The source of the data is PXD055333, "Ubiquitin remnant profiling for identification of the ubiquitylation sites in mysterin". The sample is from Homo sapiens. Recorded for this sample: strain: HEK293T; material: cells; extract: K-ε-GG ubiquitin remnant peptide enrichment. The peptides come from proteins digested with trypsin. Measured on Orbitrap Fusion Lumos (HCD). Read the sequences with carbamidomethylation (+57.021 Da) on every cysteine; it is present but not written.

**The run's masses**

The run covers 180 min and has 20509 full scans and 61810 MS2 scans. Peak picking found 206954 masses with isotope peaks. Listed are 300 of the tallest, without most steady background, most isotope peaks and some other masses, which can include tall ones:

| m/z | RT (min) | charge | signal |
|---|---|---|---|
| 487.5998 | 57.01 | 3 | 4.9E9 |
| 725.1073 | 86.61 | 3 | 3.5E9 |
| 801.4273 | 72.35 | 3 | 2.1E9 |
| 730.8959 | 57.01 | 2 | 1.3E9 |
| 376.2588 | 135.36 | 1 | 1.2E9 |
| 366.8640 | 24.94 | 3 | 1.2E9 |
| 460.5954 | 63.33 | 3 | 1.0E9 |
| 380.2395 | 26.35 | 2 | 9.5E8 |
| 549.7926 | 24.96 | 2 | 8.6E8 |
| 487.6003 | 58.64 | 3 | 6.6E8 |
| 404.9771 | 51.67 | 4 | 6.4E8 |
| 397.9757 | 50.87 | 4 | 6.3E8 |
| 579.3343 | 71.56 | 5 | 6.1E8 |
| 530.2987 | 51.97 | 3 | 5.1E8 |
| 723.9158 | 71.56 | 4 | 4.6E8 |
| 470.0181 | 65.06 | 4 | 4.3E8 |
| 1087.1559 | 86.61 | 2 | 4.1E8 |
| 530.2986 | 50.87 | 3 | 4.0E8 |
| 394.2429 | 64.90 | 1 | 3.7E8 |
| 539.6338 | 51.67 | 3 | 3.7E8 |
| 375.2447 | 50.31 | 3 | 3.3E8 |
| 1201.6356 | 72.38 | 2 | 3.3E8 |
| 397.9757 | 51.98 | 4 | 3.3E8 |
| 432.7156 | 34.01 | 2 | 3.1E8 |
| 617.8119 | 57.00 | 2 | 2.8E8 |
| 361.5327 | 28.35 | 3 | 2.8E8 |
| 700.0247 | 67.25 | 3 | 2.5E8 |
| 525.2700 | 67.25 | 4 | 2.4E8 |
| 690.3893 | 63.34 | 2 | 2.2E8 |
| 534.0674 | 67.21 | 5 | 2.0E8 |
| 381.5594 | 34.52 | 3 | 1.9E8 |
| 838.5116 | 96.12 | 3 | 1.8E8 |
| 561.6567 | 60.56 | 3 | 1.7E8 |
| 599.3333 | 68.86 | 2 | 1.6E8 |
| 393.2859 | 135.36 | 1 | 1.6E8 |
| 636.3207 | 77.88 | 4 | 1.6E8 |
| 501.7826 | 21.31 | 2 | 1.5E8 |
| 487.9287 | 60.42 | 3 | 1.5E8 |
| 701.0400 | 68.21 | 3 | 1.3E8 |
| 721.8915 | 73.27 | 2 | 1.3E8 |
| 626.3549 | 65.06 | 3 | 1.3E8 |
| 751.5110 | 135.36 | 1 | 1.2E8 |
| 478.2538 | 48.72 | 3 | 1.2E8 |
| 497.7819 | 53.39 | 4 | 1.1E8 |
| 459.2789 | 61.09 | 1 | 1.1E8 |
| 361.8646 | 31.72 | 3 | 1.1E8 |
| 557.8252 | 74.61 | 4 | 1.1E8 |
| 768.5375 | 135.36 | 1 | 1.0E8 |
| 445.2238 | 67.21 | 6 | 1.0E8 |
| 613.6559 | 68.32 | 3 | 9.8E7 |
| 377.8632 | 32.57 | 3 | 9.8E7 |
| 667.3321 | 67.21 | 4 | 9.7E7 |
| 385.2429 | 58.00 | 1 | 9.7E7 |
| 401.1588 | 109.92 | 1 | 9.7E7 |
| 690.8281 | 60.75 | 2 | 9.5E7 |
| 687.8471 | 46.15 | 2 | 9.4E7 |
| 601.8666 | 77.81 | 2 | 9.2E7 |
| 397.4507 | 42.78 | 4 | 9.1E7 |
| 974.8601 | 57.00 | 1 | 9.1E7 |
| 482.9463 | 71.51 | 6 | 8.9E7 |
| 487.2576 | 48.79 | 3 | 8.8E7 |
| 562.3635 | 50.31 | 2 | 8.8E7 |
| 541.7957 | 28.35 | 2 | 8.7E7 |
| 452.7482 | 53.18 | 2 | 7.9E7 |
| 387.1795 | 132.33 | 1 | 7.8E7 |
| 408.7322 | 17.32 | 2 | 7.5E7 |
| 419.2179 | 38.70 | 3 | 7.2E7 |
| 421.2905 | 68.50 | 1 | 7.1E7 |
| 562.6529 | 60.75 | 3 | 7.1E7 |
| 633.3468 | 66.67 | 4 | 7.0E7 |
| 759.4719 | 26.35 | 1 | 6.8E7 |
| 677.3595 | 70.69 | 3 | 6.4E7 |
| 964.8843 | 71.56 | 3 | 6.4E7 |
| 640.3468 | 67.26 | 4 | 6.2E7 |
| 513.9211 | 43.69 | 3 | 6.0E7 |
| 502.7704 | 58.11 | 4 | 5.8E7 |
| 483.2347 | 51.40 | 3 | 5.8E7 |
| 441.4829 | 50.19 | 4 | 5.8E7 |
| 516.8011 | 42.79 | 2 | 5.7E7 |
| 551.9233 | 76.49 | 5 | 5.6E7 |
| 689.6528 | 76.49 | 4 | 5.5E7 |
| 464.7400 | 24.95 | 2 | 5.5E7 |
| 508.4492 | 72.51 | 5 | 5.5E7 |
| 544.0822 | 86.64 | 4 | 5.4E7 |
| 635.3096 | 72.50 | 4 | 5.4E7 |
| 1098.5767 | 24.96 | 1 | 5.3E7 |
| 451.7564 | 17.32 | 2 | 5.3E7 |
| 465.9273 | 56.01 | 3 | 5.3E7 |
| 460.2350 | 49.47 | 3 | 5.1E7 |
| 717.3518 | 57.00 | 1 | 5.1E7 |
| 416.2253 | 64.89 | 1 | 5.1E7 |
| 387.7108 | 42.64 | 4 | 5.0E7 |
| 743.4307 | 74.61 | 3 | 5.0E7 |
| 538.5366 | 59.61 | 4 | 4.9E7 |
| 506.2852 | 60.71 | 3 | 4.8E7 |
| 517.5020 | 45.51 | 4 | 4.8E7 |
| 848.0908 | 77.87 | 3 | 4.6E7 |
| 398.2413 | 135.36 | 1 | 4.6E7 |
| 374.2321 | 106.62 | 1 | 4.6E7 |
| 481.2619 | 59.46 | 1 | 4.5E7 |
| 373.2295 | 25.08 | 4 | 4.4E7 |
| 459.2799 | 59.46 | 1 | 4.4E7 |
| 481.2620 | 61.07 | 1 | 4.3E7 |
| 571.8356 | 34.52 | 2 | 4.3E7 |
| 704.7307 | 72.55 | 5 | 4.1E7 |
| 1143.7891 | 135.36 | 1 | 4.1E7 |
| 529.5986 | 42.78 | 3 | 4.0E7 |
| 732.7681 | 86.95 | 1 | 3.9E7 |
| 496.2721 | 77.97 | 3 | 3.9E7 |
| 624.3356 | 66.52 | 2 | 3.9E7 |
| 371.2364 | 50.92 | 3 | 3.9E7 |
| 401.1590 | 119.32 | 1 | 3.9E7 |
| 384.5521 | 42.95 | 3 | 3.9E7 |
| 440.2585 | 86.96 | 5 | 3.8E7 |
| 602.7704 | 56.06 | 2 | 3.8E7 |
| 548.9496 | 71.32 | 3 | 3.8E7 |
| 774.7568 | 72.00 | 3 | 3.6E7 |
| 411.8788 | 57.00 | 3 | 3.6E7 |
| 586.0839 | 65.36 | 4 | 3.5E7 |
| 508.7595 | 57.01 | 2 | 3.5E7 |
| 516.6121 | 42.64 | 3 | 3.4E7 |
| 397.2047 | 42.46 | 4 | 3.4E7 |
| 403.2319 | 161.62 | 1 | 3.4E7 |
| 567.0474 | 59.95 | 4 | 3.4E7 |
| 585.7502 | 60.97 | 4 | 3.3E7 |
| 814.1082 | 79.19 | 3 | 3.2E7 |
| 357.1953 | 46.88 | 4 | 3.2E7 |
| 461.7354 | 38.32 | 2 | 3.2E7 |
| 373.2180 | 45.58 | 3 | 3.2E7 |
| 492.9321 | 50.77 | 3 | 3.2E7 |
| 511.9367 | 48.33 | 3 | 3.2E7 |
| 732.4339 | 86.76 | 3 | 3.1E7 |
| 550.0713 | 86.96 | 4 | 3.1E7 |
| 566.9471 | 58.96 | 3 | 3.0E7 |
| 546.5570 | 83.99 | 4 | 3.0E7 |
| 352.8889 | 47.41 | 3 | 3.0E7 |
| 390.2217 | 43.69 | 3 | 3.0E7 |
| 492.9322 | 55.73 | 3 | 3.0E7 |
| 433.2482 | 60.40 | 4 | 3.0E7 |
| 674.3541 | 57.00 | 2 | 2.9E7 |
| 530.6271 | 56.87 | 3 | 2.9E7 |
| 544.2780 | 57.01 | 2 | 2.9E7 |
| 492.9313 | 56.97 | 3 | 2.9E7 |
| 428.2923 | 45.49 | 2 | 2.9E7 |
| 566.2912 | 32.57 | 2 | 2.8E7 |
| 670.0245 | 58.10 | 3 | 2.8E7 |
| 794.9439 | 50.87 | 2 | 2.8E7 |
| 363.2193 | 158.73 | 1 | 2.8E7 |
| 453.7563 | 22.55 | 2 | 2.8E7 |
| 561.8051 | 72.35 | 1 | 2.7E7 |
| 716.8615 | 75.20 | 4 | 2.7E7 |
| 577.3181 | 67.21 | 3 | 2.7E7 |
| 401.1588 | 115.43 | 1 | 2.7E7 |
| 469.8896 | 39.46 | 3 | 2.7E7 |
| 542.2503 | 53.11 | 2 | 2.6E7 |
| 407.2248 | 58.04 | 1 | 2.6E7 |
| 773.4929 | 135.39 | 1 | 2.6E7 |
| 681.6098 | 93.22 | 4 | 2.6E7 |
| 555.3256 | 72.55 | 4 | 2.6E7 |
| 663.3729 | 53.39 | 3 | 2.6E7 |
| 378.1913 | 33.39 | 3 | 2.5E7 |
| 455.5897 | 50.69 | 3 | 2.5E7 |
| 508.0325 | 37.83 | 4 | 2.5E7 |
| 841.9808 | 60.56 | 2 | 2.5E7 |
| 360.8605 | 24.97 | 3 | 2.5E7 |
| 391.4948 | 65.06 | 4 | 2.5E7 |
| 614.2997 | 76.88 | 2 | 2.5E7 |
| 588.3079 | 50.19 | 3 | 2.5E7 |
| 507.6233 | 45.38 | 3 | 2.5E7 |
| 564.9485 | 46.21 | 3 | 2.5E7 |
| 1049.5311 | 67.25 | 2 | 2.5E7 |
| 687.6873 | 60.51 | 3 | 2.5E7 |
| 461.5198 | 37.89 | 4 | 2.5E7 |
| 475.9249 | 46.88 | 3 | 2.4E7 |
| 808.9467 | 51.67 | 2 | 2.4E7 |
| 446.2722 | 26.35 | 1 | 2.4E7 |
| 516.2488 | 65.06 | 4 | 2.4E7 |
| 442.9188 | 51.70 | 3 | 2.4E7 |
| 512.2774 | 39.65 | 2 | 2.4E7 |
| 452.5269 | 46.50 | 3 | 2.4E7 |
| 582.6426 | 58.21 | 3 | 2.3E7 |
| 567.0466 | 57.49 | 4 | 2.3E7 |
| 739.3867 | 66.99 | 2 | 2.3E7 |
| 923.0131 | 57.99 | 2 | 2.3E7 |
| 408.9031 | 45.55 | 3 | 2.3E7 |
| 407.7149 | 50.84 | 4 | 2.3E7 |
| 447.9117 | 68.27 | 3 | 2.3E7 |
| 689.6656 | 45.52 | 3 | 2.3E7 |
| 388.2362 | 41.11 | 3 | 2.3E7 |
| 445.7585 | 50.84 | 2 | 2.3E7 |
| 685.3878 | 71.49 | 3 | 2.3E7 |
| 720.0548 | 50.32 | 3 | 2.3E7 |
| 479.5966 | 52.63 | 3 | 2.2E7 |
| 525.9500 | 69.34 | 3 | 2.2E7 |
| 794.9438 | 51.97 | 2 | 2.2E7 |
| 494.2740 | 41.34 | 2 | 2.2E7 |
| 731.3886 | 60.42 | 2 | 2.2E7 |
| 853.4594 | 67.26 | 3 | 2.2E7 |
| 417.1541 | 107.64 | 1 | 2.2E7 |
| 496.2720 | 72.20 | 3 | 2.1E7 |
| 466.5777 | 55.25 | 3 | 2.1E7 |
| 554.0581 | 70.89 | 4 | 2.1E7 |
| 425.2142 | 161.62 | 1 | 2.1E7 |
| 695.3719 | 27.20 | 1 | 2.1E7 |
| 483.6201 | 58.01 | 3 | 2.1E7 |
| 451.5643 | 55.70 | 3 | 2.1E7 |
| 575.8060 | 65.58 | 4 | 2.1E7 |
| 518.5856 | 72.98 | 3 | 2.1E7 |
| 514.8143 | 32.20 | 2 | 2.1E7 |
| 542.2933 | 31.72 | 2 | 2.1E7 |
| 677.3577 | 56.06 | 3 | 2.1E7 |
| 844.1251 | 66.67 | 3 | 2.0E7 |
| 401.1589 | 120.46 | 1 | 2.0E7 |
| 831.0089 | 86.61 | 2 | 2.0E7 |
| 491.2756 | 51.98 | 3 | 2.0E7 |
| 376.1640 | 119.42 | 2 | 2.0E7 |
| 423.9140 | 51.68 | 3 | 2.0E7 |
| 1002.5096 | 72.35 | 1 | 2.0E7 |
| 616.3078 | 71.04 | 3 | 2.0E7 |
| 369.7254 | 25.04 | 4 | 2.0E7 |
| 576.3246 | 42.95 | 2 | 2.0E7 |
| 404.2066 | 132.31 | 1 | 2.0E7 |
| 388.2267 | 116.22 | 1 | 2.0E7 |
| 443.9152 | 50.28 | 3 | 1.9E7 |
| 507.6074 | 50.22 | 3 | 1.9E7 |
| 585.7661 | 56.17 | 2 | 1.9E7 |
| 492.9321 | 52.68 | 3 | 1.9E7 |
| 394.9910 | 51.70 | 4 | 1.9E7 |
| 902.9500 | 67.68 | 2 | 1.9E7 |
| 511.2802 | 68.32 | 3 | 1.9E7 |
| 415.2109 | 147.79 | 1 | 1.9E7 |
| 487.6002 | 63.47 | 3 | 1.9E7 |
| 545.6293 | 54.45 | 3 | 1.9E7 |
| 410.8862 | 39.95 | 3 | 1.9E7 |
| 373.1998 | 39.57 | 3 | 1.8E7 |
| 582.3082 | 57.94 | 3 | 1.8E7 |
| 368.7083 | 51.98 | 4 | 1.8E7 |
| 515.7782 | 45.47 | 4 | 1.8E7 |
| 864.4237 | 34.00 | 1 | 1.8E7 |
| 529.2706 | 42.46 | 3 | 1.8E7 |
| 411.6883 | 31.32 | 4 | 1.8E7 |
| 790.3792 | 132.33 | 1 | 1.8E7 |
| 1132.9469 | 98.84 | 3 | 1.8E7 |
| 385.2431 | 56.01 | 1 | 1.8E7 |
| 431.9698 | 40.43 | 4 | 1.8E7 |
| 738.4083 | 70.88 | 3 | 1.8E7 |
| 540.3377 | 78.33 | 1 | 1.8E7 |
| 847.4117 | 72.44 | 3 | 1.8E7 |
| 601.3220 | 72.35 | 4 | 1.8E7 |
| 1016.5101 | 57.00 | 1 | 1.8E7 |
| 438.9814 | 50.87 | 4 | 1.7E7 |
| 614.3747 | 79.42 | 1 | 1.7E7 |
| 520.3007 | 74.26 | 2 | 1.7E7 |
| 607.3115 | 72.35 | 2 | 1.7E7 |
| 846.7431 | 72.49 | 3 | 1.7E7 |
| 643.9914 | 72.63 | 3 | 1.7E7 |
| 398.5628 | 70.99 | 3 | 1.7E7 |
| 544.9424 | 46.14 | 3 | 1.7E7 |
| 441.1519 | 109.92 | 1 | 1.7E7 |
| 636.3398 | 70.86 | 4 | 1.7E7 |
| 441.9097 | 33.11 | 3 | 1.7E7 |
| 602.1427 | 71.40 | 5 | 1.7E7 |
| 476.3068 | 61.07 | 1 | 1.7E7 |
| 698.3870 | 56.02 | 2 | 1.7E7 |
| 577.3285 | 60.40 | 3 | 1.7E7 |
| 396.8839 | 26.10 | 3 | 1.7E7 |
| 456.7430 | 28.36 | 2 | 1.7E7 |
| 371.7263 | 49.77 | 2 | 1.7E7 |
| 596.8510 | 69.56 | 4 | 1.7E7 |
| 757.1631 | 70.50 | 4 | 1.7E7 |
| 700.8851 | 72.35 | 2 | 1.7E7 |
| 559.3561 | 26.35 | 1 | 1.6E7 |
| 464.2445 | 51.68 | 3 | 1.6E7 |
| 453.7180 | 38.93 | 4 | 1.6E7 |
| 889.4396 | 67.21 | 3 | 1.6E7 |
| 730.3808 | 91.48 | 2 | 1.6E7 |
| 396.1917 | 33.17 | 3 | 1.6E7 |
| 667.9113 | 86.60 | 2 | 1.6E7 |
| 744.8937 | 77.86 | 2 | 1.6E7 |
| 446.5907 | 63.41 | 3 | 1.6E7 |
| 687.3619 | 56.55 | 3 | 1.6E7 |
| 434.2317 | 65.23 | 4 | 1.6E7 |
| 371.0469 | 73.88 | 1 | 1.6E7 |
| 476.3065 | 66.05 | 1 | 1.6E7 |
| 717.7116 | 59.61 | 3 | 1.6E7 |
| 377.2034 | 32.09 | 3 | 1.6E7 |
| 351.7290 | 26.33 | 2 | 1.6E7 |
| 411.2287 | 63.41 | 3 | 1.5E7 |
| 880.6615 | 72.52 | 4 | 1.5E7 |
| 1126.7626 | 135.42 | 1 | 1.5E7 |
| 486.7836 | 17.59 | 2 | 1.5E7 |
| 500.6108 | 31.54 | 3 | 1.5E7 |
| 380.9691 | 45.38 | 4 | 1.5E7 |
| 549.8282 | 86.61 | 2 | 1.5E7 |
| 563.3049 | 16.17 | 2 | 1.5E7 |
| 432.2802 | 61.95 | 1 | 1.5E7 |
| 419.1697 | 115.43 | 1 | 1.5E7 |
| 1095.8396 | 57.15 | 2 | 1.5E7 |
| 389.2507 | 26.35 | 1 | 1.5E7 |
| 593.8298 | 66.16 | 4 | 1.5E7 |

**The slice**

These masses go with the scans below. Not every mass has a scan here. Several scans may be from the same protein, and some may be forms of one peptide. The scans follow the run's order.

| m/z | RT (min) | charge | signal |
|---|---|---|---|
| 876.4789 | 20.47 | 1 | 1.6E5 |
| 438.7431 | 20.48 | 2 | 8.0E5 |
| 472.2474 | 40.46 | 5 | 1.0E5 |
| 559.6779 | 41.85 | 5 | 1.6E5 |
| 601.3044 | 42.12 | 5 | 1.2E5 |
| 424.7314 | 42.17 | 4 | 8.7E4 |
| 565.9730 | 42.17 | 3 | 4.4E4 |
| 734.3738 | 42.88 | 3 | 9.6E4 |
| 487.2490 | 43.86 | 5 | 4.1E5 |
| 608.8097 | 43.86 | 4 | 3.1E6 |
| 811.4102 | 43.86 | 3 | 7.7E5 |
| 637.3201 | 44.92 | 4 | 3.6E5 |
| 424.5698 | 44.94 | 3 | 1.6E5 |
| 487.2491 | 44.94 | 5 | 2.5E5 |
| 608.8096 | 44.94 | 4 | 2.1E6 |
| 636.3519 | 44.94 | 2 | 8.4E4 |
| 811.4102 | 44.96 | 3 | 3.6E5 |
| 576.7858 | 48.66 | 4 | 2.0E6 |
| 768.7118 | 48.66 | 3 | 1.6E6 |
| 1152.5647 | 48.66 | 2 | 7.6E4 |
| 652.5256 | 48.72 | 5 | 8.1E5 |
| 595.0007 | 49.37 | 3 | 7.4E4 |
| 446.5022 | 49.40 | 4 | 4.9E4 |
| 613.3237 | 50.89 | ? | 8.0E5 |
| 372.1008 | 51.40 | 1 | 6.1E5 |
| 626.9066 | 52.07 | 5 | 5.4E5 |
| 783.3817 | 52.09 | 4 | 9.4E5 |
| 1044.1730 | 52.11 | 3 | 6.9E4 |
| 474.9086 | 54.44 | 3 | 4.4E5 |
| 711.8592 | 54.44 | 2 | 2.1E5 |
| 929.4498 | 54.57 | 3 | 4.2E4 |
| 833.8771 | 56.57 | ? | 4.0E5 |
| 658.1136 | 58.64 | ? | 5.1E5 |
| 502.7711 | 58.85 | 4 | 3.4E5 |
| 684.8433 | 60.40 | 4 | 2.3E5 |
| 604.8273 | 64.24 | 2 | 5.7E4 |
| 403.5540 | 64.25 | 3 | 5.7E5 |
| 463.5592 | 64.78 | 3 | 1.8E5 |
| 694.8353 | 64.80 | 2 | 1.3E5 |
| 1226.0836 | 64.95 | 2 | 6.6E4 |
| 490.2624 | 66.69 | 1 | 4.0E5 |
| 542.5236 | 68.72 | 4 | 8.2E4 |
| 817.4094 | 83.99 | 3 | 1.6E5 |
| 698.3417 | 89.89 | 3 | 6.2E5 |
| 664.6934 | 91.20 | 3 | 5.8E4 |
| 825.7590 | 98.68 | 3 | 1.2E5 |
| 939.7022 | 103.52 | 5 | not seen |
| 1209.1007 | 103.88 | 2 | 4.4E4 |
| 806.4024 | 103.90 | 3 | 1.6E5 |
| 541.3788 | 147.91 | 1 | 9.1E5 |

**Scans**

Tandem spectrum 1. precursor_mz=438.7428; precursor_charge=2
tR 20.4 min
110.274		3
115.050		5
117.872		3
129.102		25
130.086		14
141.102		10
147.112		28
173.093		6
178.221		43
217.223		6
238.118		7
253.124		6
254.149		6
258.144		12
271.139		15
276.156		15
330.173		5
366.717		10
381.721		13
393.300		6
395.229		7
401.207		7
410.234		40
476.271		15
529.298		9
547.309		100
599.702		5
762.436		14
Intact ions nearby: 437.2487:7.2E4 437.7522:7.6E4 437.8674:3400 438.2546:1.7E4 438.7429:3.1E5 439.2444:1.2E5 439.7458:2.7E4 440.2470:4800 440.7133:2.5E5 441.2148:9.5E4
Assigned peaks:
147.112 → y1 +K
276.156 → y2 +E
476.271 → y4 +SL
547.309 → y5 +A
395.229 → y6++ +K[GG]
330.173 → b2 +SK[GG]
401.207 → b3 +A
129.102 → y1-H2O
130.086 → y1-NH3
258.144 → y2-H2O
529.298 → y5-H2O
Shortlist:
1. SK[GG]ASLEK [high, 99%]
From: Monocarboxylate transporter 1 (SLC16A1, P53985)

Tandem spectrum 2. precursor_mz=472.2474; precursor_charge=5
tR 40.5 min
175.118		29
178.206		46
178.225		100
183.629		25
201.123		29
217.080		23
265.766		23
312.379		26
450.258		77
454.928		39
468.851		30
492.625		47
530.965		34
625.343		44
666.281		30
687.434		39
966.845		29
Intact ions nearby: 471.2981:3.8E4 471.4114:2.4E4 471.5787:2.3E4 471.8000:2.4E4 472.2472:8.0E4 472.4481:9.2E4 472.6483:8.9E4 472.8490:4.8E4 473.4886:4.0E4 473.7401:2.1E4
Assigned peaks:
175.118 → y1 +R
450.258 → y6++
625.343 → y9++ +GRH
454.928 → y10+++ +I
492.625 → y11+++ +L
530.965 → y12+++ +D
666.281 → b6
201.123 → a2
217.080 → internal-TD
Shortlist:
1. DLHDANTDLIGRHPK[GG]QEKR [medium, 65%]
2. DLHDANTDLIGRHPKQEK[GG]R [very low, 25%]
The site of the modification is ambiguous.
From: Monocarboxylate transporter 1 (SLC16A1, P53985)

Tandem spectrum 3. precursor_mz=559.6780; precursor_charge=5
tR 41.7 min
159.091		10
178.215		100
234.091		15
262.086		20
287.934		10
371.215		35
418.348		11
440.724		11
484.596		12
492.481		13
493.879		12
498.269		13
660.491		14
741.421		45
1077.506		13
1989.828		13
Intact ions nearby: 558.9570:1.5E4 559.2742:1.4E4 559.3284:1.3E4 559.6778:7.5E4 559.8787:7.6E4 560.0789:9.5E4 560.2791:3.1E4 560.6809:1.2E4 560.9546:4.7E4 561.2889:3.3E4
Assigned peaks:
741.421 → y6
371.215 → y6++
262.086 → b2 +CT
234.091 → a2
498.269 → internal-PAK[GG]S
159.091 → Imm-W
Shortlist:
1. CTWQLGRPASESPHHHTAPAK[GG]SPK [low, 50%]
2. CTWQLGRPASESPHHHTAPAKSPK[GG] [very low, 10%]
3. something else [low, 40%]
The site of the modification is ambiguous.
From: Cystathionine beta-synthase (CBS, P35520), if the peptide is right

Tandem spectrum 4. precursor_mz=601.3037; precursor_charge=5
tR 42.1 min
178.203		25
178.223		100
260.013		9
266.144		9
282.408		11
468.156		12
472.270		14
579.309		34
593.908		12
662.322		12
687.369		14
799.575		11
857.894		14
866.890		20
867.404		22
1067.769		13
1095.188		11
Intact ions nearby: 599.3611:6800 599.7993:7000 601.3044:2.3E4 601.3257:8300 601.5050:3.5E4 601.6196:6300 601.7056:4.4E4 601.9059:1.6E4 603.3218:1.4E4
Assigned peaks:
687.369 → y6
472.270 → y9++ +AGK
579.309 → b9++
866.890 → b14++
857.894 → b14-H2O++
Shortlist:
1. ANEQKKESK[GG]EEETSIDVAGKPNEVTK [very low, 20%]
2. ANEQKK[GG]ESKEEETSIDVAGKPNEVTK [very low, 20%]
3. ANEQK[GG]KESKEEETSIDVAGKPNEVTK [very low, 20%]
4. something else [low, 40%]
The site of the modification is ambiguous.
From: Monocarboxylate transporter 1 (SLC16A1, P53985), if the peptide is right

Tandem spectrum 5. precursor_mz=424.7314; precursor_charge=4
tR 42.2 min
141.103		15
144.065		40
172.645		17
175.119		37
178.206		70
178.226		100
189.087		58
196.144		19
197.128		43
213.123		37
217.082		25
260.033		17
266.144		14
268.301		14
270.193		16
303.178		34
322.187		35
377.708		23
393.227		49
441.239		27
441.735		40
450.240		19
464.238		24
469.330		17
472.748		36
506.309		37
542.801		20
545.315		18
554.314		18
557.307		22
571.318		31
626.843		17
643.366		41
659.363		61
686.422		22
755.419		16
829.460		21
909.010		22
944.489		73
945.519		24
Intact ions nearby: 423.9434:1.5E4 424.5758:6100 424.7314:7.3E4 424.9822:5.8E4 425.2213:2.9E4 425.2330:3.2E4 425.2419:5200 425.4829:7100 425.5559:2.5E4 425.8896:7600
Assigned peaks:
175.119 → y1 +R
322.187 → y2 +F
393.227 → y3 +A
506.309 → y4 +L
643.366 → y5 +H
450.240 → y7++ +QQ
571.318 → y8++ +K[GG]
377.708 → y6-NH3++
441.735 → y7-NH3++
Shortlist:
1. QLANQK[GG]QQHLAFR [high, 99%]
From: Pre-rRNA-processing protein TSR1 homolog (TSR1, Q2NL82)
Another precursor seems to contribute: ELSDAVNVRDR/3 at m/z 425.22, with y4 545.315, y5 659.363, y7 829.460, y8 944.489

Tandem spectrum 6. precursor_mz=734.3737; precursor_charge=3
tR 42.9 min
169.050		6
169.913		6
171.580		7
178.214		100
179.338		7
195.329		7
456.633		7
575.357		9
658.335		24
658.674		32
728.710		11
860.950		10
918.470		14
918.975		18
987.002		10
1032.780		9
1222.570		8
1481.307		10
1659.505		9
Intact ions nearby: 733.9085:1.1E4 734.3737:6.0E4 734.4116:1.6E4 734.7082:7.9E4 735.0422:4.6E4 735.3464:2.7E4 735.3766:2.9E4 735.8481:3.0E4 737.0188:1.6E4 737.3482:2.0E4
Assigned peaks:
860.950 → y14++
918.470 → y15++ +D
987.002 → y16++ +H
658.335 → y16+++
728.710 → precursor-NH3+++
658.674 → y16+++ M+1
918.975 → y15++ M+1
Shortlist:
1. DLHDANTDLIGRHPK[GG]QEK [low, 55%]
2. something else [low, 45%]
From: Monocarboxylate transporter 1 (SLC16A1, P53985), if the peptide is right

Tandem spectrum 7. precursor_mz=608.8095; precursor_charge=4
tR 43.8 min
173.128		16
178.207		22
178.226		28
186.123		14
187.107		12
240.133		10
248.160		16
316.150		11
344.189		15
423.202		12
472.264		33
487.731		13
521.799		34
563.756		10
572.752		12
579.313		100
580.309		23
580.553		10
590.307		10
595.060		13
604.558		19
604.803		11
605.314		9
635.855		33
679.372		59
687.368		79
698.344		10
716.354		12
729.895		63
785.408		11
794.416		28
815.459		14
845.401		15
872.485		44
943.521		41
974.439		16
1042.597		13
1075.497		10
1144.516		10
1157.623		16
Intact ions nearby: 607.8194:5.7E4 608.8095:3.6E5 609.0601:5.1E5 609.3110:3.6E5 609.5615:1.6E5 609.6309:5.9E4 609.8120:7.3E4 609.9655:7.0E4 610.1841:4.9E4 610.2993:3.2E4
Assigned peaks:
248.160 → y2 +TK
590.307 → y5 +NEV
687.368 → y6 +P
344.189 → y6++
815.459 → y7 +K
872.485 → y8 +G
943.521 → y9 +A
472.264 → y9++
1042.597 → y10 +V
521.799 → y10++
1157.623 → y11 +D
579.313 → y11++
635.855 → y12++ +I
679.372 → y13++ +S
729.895 → y14++ +T
794.416 → y15++ +E
716.354 → b5
845.401 → b6 +E
423.202 → b6++
974.439 → b7 +E
487.731 → b7++
1075.497 → b8 +T
785.408 → y15-H2O++
240.133 → b2-H2O
698.344 → b5-H2O
1144.516 → b9-H2O
572.752 → b9-H2O++
604.558 → precursor-NH3++++
186.123 → internal-GK
316.150 → internal-SID
Shortlist:
1. KESK[GG]EEETSIDVAGKPNEVTK [fairly high, 85%]
2. K[GG]ESKEEETSIDVAGKPNEVTK [very low, 10%]
The site of the modification is ambiguous.
From: Monocarboxylate transporter 1 (SLC16A1, P53985)

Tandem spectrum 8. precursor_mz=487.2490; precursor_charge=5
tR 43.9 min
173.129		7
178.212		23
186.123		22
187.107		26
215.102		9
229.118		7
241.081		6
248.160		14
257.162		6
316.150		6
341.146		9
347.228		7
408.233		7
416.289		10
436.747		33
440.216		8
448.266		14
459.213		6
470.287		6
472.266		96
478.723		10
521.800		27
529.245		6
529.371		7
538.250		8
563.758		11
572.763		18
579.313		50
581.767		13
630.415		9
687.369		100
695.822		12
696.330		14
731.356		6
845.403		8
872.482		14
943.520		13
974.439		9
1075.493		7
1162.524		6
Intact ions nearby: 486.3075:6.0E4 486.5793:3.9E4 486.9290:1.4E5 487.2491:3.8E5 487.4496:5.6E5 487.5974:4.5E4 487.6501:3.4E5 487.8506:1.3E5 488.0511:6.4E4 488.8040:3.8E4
The same neutral mass as scan 7, in a different charge state and at about the same time. A modification may sit on another residue here, which would move the fragments between the two sites. Recurring here: scan 7's b8, y2, y6, y8, y9, y9++, y10++ and y11++.
Assigned peaks:
248.160 → y2 +TK
347.228 → y3 +V
687.369 → y6 +PNE
408.233 → y7++ +K
872.482 → y8 +G
436.747 → y8++
943.520 → y9 +A
472.266 → y9++
521.800 → y10++ +V
579.313 → y11++ +D
845.403 → b6
974.439 → b7 +E
1075.493 → b8 +T
538.250 → b8++
1162.524 → b9 +S
581.767 → b9++
695.822 → b11++ +ID
478.723 → b7-H2O++
529.245 → b8-H2O++
572.763 → b9-H2O++
186.123 → internal-GK
187.107 → internal-DV-CO
215.102 → internal-DV
229.118 → internal-ID
257.162 → internal-AGK
316.150 → internal-SID
341.146 → internal-PNE
440.216 → internal-PNEV
696.330 → b11++ M+1
Shortlist:
1. K[GG]ESKEEETSIDVAGKPNEVTK [low, 60%]
2. KESK[GG]EEETSIDVAGKPNEVTK [very low, 35%]
The site of the modification is ambiguous.
From: Monocarboxylate transporter 1 (SLC16A1, P53985)

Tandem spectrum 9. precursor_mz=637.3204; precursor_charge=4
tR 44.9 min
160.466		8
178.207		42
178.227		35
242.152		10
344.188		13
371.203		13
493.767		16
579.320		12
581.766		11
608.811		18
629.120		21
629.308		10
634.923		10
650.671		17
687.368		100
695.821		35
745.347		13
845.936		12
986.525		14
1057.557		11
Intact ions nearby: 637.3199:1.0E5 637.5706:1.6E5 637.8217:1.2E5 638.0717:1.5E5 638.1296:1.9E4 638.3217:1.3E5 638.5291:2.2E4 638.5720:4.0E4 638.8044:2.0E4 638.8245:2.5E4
Assigned peaks: none
Shortlist: unidentified

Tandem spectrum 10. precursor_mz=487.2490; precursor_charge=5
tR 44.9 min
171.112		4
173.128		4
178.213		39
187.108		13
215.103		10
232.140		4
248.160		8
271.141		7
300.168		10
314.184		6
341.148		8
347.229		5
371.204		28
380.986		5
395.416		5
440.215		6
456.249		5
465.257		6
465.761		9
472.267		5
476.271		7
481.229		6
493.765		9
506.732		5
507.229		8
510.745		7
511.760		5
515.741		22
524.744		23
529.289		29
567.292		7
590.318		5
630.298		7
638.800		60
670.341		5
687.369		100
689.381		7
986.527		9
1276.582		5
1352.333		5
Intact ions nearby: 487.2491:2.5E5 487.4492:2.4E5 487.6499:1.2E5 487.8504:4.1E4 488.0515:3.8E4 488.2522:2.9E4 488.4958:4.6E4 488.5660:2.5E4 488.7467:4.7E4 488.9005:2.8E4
The same neutral mass as scan 7, at another charge. A modification may sit on another residue here, which would move the fragments between the two sites. Recurring here: that scan's y2, y5 and y6.
Assigned peaks:
248.160 → y2 +TK
347.229 → y3 +V
476.271 → y4 +E
590.318 → y5 +N
687.369 → y6 +P
465.257 → y7++ +K[GG]
986.527 → y8 +G
493.765 → y8++
529.289 → y9++ +A
481.229 → b8++
524.744 → b9++ +S
1276.582 → b11 +ID
638.800 → b11++
670.341 → y6-NH3
456.249 → b4-NH3
515.741 → b9-H2O++
171.112 → internal-VA
187.108 → internal-DV-CO
215.103 → internal-DV
300.168 → internal-GK[GG]
341.148 → internal-PNE
371.204 → internal-AGK[GG]
440.215 → internal-PNEV
Shortlist:
1. KESKEEETSIDVAGK[GG]PNEVTK [high, 99%]
From: Monocarboxylate transporter 1 (SLC16A1, P53985)

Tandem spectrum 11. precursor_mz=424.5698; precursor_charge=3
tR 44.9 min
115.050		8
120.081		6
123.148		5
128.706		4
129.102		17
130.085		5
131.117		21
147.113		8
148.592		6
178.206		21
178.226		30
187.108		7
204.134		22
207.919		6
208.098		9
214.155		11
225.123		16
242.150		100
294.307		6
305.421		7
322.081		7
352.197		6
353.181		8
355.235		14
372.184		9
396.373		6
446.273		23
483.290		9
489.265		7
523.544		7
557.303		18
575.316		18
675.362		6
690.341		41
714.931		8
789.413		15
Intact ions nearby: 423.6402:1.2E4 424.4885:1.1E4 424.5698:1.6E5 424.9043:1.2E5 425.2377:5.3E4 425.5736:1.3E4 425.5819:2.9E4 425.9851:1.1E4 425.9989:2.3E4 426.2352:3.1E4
Assigned peaks:
147.113 → y1 +K
204.134 → y2 +G
446.273 → y3 +K[GG]
575.316 → y4 +E
690.341 → y5 +D
789.413 → y6 +V
242.150 → b2 +LQ
355.235 → b3 +I
483.290 → b4 +Q
129.102 → y1-H2O
130.085 → y1-NH3
187.108 → y2-NH3
557.303 → y4-H2O
225.123 → b2-NH3
214.155 → a2
Shortlist:
1. LQIQVDEK[GG]GK [high, 99%]
From: Iron-sulfur cluster assembly enzyme ISCU (ISCU, Q9H1K1)

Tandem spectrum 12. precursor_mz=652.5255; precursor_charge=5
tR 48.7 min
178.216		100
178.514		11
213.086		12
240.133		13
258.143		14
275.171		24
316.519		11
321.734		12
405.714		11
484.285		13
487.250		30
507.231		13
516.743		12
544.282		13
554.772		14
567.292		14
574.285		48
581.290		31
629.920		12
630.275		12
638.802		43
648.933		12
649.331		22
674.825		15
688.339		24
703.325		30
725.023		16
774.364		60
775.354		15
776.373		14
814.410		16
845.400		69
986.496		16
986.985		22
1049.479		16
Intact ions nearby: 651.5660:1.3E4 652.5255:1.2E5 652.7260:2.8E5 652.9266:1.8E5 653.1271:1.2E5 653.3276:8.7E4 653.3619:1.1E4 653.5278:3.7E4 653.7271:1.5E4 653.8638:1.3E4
Assigned peaks:
275.171 → y2 +QK
487.250 → y4 +PD
574.285 → y5 +S
703.325 → y6 +E
774.364 → y7 +A
845.400 → y8 +A
544.282 → y9++ +K[GG]
814.410 → y14++
258.143 → b2 +KE
581.290 → b10++
638.802 → b11++ +D
688.339 → b12++ +V
986.496 → b18++
240.133 → b2-H2O
630.275 → b11-NH3++
648.933 → precursor-H2O^5
213.086 → internal-PD
Shortlist:
1. KESKEEETSIDVAGKPNEVTK[GG]AAESPDQK [fairly high, 90%]
From: Monocarboxylate transporter 1 (SLC16A1, P53985)

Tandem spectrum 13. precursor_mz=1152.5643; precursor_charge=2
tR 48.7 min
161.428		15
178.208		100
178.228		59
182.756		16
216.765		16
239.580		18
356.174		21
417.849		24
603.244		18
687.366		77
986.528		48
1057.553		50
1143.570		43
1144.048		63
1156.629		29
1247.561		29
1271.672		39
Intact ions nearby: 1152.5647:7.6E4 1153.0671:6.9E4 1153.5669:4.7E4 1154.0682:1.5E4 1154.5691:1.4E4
Assigned peaks:
687.366 → y6
986.528 → y8 +GK[GG]
1057.553 → y9 +A
1156.629 → y10 +V
1271.672 → y11 +D
1247.561 → b11
1143.570 → precursor-H2O++
1144.048 → precursor-NH3++
Shortlist:
1. ESKEEETSIDVAGK[GG]PNEVTK [fairly high, 90%]
From: Monocarboxylate transporter 1 (SLC16A1, P53985)

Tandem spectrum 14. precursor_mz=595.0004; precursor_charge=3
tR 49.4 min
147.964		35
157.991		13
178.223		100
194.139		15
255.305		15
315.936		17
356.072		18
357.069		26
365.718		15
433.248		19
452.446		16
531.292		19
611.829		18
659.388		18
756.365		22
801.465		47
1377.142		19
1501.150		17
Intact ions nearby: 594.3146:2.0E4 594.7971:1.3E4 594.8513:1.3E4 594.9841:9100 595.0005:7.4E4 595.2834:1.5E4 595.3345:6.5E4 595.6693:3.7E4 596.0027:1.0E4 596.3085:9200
Assigned peaks:
531.292 → y4
659.388 → y5 +K
365.718 → y6++ +A
801.465 → y7 +A
756.365 → b5
Shortlist:
1. K[GG]QQQEILAAKPWTK [fairly high, 90%]
From: COP9 signalosome complex subunit 5 (COPS5, Q92905)

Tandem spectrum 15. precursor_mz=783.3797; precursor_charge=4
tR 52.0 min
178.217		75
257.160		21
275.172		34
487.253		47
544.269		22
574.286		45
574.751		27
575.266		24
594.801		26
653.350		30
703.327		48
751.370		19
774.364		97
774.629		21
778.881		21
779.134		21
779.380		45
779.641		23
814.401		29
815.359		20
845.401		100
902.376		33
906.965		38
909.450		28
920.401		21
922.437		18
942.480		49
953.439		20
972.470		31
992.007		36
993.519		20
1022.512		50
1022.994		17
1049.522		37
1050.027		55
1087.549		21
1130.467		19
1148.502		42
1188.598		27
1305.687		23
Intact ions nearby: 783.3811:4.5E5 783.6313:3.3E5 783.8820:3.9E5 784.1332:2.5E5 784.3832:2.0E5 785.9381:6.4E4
Compared with scan 12, the neutral mass is about 128.10 Da lighter. The peaks in common include scan 12's y2, y4, y5, y6, y7, y8, y9++ and y14++. Shifted by that mass, divided by the ion's charge: that scan's b11++ to 574.751 (b10++ here), b18++ to 922.437 (b17++ here).
Assigned peaks:
275.172 → y2 +QK
487.253 → y4 +PD
574.286 → y5 +S
703.327 → y6 +E
774.364 → y7 +A
845.401 → y8 +A
1087.549 → y9 +K[GG]
544.269 → y9++
1188.598 → y10 +T
594.801 → y10++
814.401 → y14++
906.965 → y16++ +GK
942.480 → y17++ +A
992.007 → y18++ +V
1049.522 → y19++ +D
920.401 → b8
1148.502 → b10 +ID
574.751 → b10++
922.437 → b17++
257.160 → y2-H2O
902.376 → b8-H2O
1130.467 → b10-H2O
778.881 → precursor-H2O++++
779.134 → precursor-NH3++++
779.380 → precursor-NH3++++ M+1
1050.027 → y19++ M+1
Shortlist:
1. ESKEEETSIDVAGKPNEVTK[GG]AAESPDQK [high, 99%]
From: Monocarboxylate transporter 1 (SLC16A1, P53985)

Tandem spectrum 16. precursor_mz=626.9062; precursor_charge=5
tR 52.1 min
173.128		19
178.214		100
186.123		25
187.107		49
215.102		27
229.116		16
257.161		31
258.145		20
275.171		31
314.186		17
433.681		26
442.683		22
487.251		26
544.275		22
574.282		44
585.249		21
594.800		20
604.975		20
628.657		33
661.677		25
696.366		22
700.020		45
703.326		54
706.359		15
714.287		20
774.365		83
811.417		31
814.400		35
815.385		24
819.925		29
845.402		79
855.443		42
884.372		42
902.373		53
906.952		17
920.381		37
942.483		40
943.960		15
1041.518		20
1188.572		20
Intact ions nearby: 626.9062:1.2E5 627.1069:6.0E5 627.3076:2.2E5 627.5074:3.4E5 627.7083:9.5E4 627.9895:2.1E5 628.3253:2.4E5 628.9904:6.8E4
The same neutral mass as scan 15, in a different charge state and at about the same time. The peaks in common include that scan's y7, y8, y9++, y10, y10++, y14++, y16++ and y17++.
Assigned peaks:
275.171 → y2 +QK
487.251 → y4 +PD
574.282 → y5 +S
703.326 → y6 +E
774.365 → y7 +A
845.402 → y8 +A
544.275 → y9++ +K[GG]
1188.572 → y10 +T
594.800 → y10++
814.400 → y14++
906.952 → y16++ +GK
604.975 → y16+++
942.483 → y17++ +A
628.657 → y17+++
661.677 → y18+++ +V
700.020 → y19+++ +D
920.381 → b8
257.161 → y2-H2O
258.145 → y2-NH3
585.249 → b5-H2O
714.287 → b6-H2O
902.373 → b8-H2O
186.123 → internal-GK
187.107 → internal-DV-CO
215.102 → internal-DV
229.116 → internal-ID
Shortlist:
1. ESKEEETSIDVAGKPNEVTK[GG]AAESPDQK [high, 99%]
From: Monocarboxylate transporter 1 (SLC16A1, P53985)

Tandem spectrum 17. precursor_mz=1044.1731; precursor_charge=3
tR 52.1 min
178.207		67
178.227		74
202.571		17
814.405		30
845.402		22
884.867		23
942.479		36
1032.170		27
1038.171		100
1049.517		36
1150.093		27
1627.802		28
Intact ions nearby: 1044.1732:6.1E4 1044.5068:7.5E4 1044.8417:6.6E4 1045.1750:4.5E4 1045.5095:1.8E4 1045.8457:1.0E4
Same neutral mass as scan 16, at another charge and at about the same time. Recurring here: scan 16's y8, y14++ and y17++.
Assigned peaks:
845.402 → y8
1627.802 → y14
814.405 → y14++
942.479 → y17++ +AGK
1049.517 → y19++ +DV
1038.171 → precursor-H2O+++
Shortlist:
1. ESKEEETSIDVAGKPNEVTK[GG]AAESPDQK [low, 55%]
2. ESKEEETSIDVAGKPNEVTKAAESPDQK[GG] [very low, 5%]
3. something else [low, 40%]
The site of the modification is ambiguous.
From: Monocarboxylate transporter 1 (SLC16A1, P53985), if the peptide is right

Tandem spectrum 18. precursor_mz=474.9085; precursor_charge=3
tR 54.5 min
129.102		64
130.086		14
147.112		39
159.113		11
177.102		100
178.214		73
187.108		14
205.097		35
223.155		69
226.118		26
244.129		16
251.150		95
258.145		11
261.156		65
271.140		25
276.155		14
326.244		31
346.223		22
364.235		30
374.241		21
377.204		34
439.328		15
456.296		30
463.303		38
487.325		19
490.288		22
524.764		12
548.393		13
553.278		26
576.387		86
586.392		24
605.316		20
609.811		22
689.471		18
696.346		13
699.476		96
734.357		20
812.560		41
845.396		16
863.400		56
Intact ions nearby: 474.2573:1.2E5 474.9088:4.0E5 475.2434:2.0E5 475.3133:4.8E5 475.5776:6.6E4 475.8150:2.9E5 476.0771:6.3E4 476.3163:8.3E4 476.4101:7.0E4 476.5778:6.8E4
Assigned peaks:
147.112 → y1 +K
276.155 → y2 +E
377.204 → y3 +T
490.288 → y4 +L
605.316 → y5 +D
734.357 → y6 +E
863.400 → y7 +E
553.278 → y8++ +K[GG]
609.811 → y9++ +L
205.097 → b2 +GF
129.102 → y1-H2O
130.086 → y1-NH3
258.145 → y2-H2O
845.396 → y7-H2O
177.102 → a2
Shortlist:
1. GFLK[GG]EEDLTEK [high, 99%]
From: Cystathionine beta-synthase (CBS, P35520)

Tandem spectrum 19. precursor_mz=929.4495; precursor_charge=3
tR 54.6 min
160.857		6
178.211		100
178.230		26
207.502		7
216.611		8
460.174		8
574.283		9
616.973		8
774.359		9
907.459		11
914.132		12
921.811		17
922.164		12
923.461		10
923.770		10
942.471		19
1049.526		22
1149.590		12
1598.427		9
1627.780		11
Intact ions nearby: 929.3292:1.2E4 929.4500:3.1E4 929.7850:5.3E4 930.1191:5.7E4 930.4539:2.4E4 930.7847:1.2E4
Against scan 15, the neutral mass is about 344.16 Da lighter. Shared peaks include scan 15's y5, y7, y17++ and y19++.
Assigned peaks:
574.283 → y5
774.359 → y7 +AE
1627.780 → y14
942.471 → y17++ +AGK
1049.526 → y19++ +DV
1149.590 → y21++ +SI
923.461 → precursor-H2O+++
923.770 → precursor-NH3+++
Shortlist:
1. EEETSIDVAGKPNEVTK[GG]AAESPDQK [medium, 75%]
2. EEETSIDVAGK[GG]PNEVTKAAESPDQK [very low, 10%]
The site of the modification is ambiguous.
From: Monocarboxylate transporter 1 (SLC16A1, P53985)

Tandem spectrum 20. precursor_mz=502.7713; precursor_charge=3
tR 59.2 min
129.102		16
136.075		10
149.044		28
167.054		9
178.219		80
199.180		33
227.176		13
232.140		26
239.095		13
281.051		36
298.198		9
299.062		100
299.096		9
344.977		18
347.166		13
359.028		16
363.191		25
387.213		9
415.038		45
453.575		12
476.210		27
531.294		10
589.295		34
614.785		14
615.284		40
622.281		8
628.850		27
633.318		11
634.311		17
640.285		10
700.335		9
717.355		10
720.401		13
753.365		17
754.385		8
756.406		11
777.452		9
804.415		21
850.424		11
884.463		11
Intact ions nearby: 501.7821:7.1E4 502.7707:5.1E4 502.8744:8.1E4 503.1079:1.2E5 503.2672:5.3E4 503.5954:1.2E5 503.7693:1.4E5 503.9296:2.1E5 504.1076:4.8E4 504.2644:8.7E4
Assigned peaks: none
Shortlist: unassigned

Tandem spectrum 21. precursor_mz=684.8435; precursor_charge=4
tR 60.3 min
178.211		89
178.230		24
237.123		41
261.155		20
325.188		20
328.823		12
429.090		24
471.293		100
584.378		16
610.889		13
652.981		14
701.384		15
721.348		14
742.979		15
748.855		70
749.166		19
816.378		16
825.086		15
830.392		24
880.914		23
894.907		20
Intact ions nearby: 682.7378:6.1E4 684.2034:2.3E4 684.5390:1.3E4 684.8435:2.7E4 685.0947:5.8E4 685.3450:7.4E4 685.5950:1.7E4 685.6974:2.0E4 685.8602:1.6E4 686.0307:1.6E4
Assigned peaks:
261.155 → y2 +NK
471.293 → y4 +PL
584.378 → y5 +I
816.378 → b14++
880.914 → b15++ +E
237.123 → a2
325.188 → internal-PLN
Shortlist:
1. TYPK[GG]GYKPPDEGPSEYQTIPLNK [low, 40%]
2. TYPKGYK[GG]PPDEGPSEYQTIPLNK [very low, 20%]
3. something else [low, 40%]
The site of the modification is ambiguous.
From: COP9 signalosome complex subunit 5 (COPS5, Q92905), if the peptide is right

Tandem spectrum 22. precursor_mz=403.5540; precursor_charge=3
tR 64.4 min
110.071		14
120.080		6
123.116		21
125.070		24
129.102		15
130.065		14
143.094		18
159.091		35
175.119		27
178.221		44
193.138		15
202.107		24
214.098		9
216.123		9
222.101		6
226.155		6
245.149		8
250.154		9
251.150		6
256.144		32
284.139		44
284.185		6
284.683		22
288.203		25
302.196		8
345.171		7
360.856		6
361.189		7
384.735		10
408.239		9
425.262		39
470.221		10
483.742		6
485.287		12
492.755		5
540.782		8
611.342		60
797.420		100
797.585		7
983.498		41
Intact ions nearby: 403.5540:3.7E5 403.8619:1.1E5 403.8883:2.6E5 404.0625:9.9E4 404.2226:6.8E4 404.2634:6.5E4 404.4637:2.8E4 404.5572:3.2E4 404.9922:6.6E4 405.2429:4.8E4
Assigned peaks:
175.119 → y1 +R
288.203 → y2 +L
425.262 → y3 +H
611.342 → y4 +W
797.420 → y5 +W
983.498 → y6 +W
540.782 → y7++ +P
360.856 → y7+++
226.155 → b2 +KP
408.239 → y3-NH3
483.742 → y6-NH3++
251.150 → internal-HL
256.144 → internal-PW-CO
284.139 → internal-PW
470.221 → internal-PWW
110.071 → Imm-H
159.091 → Imm-W
361.189 → y7+++ M+1
Shortlist:
1. KPWWWHLR [high, 99%]
From: Cystathionine beta-synthase (CBS, P35520)

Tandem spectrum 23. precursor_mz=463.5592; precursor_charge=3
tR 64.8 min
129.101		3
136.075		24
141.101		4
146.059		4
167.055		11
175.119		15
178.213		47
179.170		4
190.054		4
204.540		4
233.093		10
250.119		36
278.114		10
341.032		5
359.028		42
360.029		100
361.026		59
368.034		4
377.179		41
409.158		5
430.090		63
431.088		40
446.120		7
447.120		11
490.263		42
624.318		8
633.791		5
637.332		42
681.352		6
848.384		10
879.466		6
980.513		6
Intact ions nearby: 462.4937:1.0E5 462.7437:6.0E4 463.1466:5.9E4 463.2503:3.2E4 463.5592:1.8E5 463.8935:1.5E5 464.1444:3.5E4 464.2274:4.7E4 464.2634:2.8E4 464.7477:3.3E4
Assigned peaks:
175.119 → y1 +R
377.179 → y3 +SD
490.263 → y4 +L
637.332 → y5 +F
879.466 → y6 +K[GG]
980.513 → y7 +T
278.114 → b2 +NY
409.158 → b3 +M
250.119 → a2
136.075 → Imm-Y
Shortlist:
1. NYMTK[GG]FLSDR [high, 99%]
From: Cystathionine beta-synthase (CBS, P35520)

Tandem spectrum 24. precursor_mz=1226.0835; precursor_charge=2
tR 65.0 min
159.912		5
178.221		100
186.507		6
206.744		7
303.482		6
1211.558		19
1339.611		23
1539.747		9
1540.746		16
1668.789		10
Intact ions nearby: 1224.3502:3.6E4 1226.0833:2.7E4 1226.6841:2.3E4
Assigned peaks:
1211.558 → y9
1339.611 → y10 +Q
1539.747 → y12 +SI
1540.746 → y12 M+1
Shortlist:
1. VLYTCFQSIQAQK[GG]SSEYER [low, 60%]
2. something else [low, 40%]
From: a variant or close relative of Lys-63-specific deubiquitinase BRCC36 (BRCC3, P46736), if the peptide is right

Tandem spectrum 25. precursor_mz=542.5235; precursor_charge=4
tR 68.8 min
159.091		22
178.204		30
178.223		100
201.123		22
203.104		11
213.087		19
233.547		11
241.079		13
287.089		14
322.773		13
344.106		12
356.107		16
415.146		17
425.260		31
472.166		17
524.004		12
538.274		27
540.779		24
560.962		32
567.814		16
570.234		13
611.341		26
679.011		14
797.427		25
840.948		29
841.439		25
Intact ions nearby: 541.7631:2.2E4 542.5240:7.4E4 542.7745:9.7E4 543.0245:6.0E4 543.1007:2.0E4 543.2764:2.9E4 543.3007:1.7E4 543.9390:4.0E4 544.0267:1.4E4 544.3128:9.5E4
Assigned peaks:
425.260 → y3 +HLR
611.341 → y4 +W
797.427 → y5 +W
540.779 → y7++ +PW
840.948 → y11++
560.962 → y11+++
241.079 → b2-H2O
356.107 → b3-H2O
570.234 → b5-H2O
538.274 → precursor-NH3++++
159.091 → Imm-W
Shortlist:
1. EEDLTEKK[GG]PWWWHLR [low, 45%]
2. EEDLTEK[GG]KPWWWHLR [low, 45%]
The site of the modification is ambiguous.
From: Cystathionine beta-synthase (CBS, P35520)

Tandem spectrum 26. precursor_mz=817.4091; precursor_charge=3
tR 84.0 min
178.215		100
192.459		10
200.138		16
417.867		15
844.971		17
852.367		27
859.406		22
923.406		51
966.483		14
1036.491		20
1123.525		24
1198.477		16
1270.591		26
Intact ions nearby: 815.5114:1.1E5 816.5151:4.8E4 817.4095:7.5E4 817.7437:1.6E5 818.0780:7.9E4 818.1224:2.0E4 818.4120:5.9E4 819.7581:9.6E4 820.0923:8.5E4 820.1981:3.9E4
Assigned peaks:
852.367 → y6
923.406 → y7 +A
1036.491 → y8 +L
1123.525 → y9 +S
1270.591 → y10 +F
859.406 → y7-CH4SO
200.138 → a2
Shortlist:
1. QVEGK[GG]NPVTIFSLATNEM[Oxidation]WR [fairly high, 90%]
From: Single-stranded DNA-binding protein, mitochondrial (SSBP1, Q04837)

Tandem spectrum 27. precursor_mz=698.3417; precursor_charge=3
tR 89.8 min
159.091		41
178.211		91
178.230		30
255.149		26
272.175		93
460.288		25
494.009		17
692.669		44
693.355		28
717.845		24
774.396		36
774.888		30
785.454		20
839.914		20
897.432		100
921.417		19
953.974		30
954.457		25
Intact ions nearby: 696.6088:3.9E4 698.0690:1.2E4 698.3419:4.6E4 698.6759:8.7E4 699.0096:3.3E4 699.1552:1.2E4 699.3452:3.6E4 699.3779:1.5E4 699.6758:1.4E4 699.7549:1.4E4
Assigned peaks:
460.288 → y3 +AKK[GG]
717.845 → y10++
774.396 → y11++ +L
839.914 → y12++ +M
897.432 → y13++ +D
953.974 → y14++ +L
272.175 → a2
692.669 → precursor-NH3+++
159.091 → Imm-W
Shortlist:
1. WLDMLNNWDKWMAKK[GG] [low, 45%]
2. WLDMLNNWDKWMAK[GG]K [low, 40%]
The site of the modification is ambiguous.
From: TBC1 domain family member 10A (TBC1D10A, Q9BXI6)

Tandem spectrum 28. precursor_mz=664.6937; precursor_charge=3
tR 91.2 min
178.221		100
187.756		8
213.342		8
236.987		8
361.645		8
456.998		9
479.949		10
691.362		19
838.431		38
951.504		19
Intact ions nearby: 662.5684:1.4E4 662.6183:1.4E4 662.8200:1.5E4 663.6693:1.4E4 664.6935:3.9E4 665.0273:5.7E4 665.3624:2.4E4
Assigned peaks:
691.362 → y6
838.431 → y7 +F
951.504 → y8 +I
Shortlist:
1. QATTIIADNIIFLSDQTK [low, 60%]
2. something else [low, 40%]
From: Single-stranded DNA-binding protein, mitochondrial (SSBP1, Q04837), if the peptide is right

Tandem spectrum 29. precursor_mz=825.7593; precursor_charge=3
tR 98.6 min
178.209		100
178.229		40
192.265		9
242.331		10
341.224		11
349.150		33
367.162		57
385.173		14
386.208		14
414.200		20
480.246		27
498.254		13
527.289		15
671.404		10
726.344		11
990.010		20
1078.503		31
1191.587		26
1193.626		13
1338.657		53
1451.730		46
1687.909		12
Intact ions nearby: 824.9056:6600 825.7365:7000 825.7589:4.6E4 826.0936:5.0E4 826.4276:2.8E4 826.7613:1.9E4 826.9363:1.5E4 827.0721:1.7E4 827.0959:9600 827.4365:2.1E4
Assigned peaks:
1078.503 → y8
1191.587 → y9 +L
1338.657 → y10 +F
1451.730 → y11 +I
385.173 → b4
498.254 → b5 +I
367.162 → b4-H2O
480.246 → b5-H2O
414.200 → internal-IADN
Shortlist:
1. [Gln->pyro-Glu]-QATTIIADNIIFLSDQTKEK[GG]E [low, 55%]
2. [Gln->pyro-Glu]-QATTIIADNIIFLSDQTK[GG]EKE [very low, 35%]
The site of the modification is ambiguous.
From: Single-stranded DNA-binding protein, mitochondrial (SSBP1, Q04837)

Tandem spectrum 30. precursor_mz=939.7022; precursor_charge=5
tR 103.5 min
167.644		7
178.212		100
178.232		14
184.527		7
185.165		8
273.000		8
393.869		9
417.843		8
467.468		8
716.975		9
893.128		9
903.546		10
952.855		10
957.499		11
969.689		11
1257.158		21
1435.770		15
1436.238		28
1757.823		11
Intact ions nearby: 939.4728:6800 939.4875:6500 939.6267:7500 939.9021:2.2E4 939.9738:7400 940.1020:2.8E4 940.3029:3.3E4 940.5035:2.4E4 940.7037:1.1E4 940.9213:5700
Assigned peaks: none
Shortlist: not identified

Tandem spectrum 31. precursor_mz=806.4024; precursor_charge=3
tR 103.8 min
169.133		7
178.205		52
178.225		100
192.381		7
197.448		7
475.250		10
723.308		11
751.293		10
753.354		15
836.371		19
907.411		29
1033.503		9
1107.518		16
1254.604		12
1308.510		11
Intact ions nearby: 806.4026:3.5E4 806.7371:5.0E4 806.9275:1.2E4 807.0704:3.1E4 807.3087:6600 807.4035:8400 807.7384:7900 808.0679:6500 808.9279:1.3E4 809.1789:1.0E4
Assigned peaks:
836.371 → y6
907.411 → y7 +A
1107.518 → y9 +SL
1254.604 → y10 +F
753.354 → b6
475.250 → b8++ +PV
1033.503 → b9-NH3
Shortlist:
1. [Gln->pyro-Glu]-QVEGK[GG]NPVTIFSLATNEMWR [fairly high, 90%]
From: Single-stranded DNA-binding protein, mitochondrial (SSBP1, Q04837)

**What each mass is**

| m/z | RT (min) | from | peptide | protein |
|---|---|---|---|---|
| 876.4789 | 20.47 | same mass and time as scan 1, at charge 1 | SK[GG]ASLEK | SLC16A1 |
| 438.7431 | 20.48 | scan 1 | SK[GG]ASLEK | SLC16A1 |
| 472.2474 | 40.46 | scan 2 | DLHDANTDLIGRHPK[GG]QEKR (site uncertain) | SLC16A1 |
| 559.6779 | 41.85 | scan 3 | CTWQLGRPASESPHHHTAPAK[GG]SPK (uncertain) | CBS, if the peptide is right |
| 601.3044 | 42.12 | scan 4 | ANEQKKESK[GG]EEETSIDVAGKPNEVTK (only a guess) | SLC16A1, if the peptide is right |
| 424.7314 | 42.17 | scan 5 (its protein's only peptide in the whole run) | QLANQK[GG]QQHLAFR | TSR1 (rests on one peptide) |
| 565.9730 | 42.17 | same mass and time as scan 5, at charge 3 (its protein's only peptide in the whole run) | QLANQK[GG]QQHLAFR | TSR1 (rests on one peptide) |
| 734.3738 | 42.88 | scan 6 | DLHDANTDLIGRHPK[GG]QEK (uncertain) | SLC16A1, if the peptide is right |
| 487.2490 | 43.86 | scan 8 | K[GG]ESKEEETSIDVAGKPNEVTK (site uncertain) | SLC16A1 |
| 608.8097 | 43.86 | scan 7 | KESK[GG]EEETSIDVAGKPNEVTK (site uncertain) | SLC16A1 |
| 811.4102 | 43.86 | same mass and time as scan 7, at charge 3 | KESK[GG]EEETSIDVAGKPNEVTK (site uncertain) | SLC16A1 |
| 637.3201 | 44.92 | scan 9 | unlabelled | - |
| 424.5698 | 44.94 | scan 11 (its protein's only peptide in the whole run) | LQIQVDEK[GG]GK | ISCU (rests on one peptide) |
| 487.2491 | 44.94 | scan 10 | KESKEEETSIDVAGK[GG]PNEVTK | SLC16A1 |
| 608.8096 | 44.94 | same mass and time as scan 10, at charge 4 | KESKEEETSIDVAGK[GG]PNEVTK | SLC16A1 |
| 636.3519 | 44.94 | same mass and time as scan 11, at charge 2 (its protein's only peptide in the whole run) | LQIQVDEK[GG]GK | ISCU (rests on one peptide) |
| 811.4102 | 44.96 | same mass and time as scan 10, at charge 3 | KESKEEETSIDVAGK[GG]PNEVTK | SLC16A1 |
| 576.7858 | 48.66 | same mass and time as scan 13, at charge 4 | ESKEEETSIDVAGK[GG]PNEVTK | SLC16A1 |
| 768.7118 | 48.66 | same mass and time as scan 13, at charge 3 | ESKEEETSIDVAGK[GG]PNEVTK | SLC16A1 |
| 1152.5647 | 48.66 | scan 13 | ESKEEETSIDVAGK[GG]PNEVTK | SLC16A1 |
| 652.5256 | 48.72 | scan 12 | KESKEEETSIDVAGKPNEVTK[GG]AAESPDQK | SLC16A1 |
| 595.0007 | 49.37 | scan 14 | K[GG]QQQEILAAKPWTK | COPS5 |
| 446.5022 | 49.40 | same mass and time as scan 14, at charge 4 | K[GG]QQQEILAAKPWTK | COPS5 |
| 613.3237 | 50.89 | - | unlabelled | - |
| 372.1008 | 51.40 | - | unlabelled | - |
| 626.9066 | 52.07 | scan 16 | ESKEEETSIDVAGKPNEVTK[GG]AAESPDQK | SLC16A1 |
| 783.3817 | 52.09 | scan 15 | ESKEEETSIDVAGKPNEVTK[GG]AAESPDQK | SLC16A1 |
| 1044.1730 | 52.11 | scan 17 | ESKEEETSIDVAGKPNEVTK[GG]AAESPDQK (uncertain) | SLC16A1, if the peptide is right |
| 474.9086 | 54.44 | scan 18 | GFLK[GG]EEDLTEK | CBS |
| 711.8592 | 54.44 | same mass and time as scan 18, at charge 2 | GFLK[GG]EEDLTEK | CBS |
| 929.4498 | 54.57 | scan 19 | EEETSIDVAGKPNEVTK[GG]AAESPDQK (site uncertain) | SLC16A1 |
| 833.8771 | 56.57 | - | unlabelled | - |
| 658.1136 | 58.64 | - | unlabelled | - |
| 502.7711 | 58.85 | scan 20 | unlabelled | - |
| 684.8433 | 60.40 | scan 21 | TYPK[GG]GYKPPDEGPSEYQTIPLNK (only a guess) | COPS5, if the peptide is right |
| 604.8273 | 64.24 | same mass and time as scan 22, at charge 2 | KPWWWHLR | CBS |
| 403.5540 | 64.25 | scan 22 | KPWWWHLR | CBS |
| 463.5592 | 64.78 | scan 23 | NYMTK[GG]FLSDR | CBS |
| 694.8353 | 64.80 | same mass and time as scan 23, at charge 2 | NYMTK[GG]FLSDR | CBS |
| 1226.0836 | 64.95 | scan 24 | VLYTCFQSIQAQK[GG]SSEYER (uncertain) | a variant or close relative of BRCC3, if the peptide is right |
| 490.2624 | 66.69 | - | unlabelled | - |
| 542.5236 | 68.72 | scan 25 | EEDLTEKK[GG]PWWWHLR (site uncertain) | CBS |
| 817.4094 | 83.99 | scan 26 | QVEGK[GG]NPVTIFSLATNEM[Oxidation]WR | SSBP1 |
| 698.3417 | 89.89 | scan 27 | WLDMLNNWDKWMAKK[GG] (site uncertain) | TBC1D10A |
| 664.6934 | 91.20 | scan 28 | QATTIIADNIIFLSDQTK (uncertain) | SSBP1, if the peptide is right |
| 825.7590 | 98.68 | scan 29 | [Gln->pyro-Glu]-QATTIIADNIIFLSDQTKEK[GG]E (site uncertain) | SSBP1 |
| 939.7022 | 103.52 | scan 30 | unlabelled | - |
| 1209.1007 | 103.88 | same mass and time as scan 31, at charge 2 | [Gln->pyro-Glu]-QVEGK[GG]NPVTIFSLATNEMWR | SSBP1 |
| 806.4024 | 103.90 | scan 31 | [Gln->pyro-Glu]-QVEGK[GG]NPVTIFSLATNEMWR | SSBP1 |
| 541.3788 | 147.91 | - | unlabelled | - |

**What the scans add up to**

- Scans 1, 2, 7, 8, 10, 12, 13, 15, 16 and 19: 7 peptides of Monocarboxylate transporter 1 (SLC16A1, P53985). These scans cover residues 210-216, 225-243 and 459-487 of its 500 residues. Scans 4, 6 and 17 may belong here too.
- Scans 18, 22, 23 and 25: 4 peptides of Cystathionine beta-synthase (CBS, P35520). These scans cover residues 380-389 and 395-413 of its 551 residues. Scan 3 may belong here too.
- Scans 26, 29 and 31: 2 peptides of Single-stranded DNA-binding protein, mitochondrial (SSBP1, Q04837). These scans cover residues 47-66 and 128-148 of its 148 residues. Scan 28 may belong here too.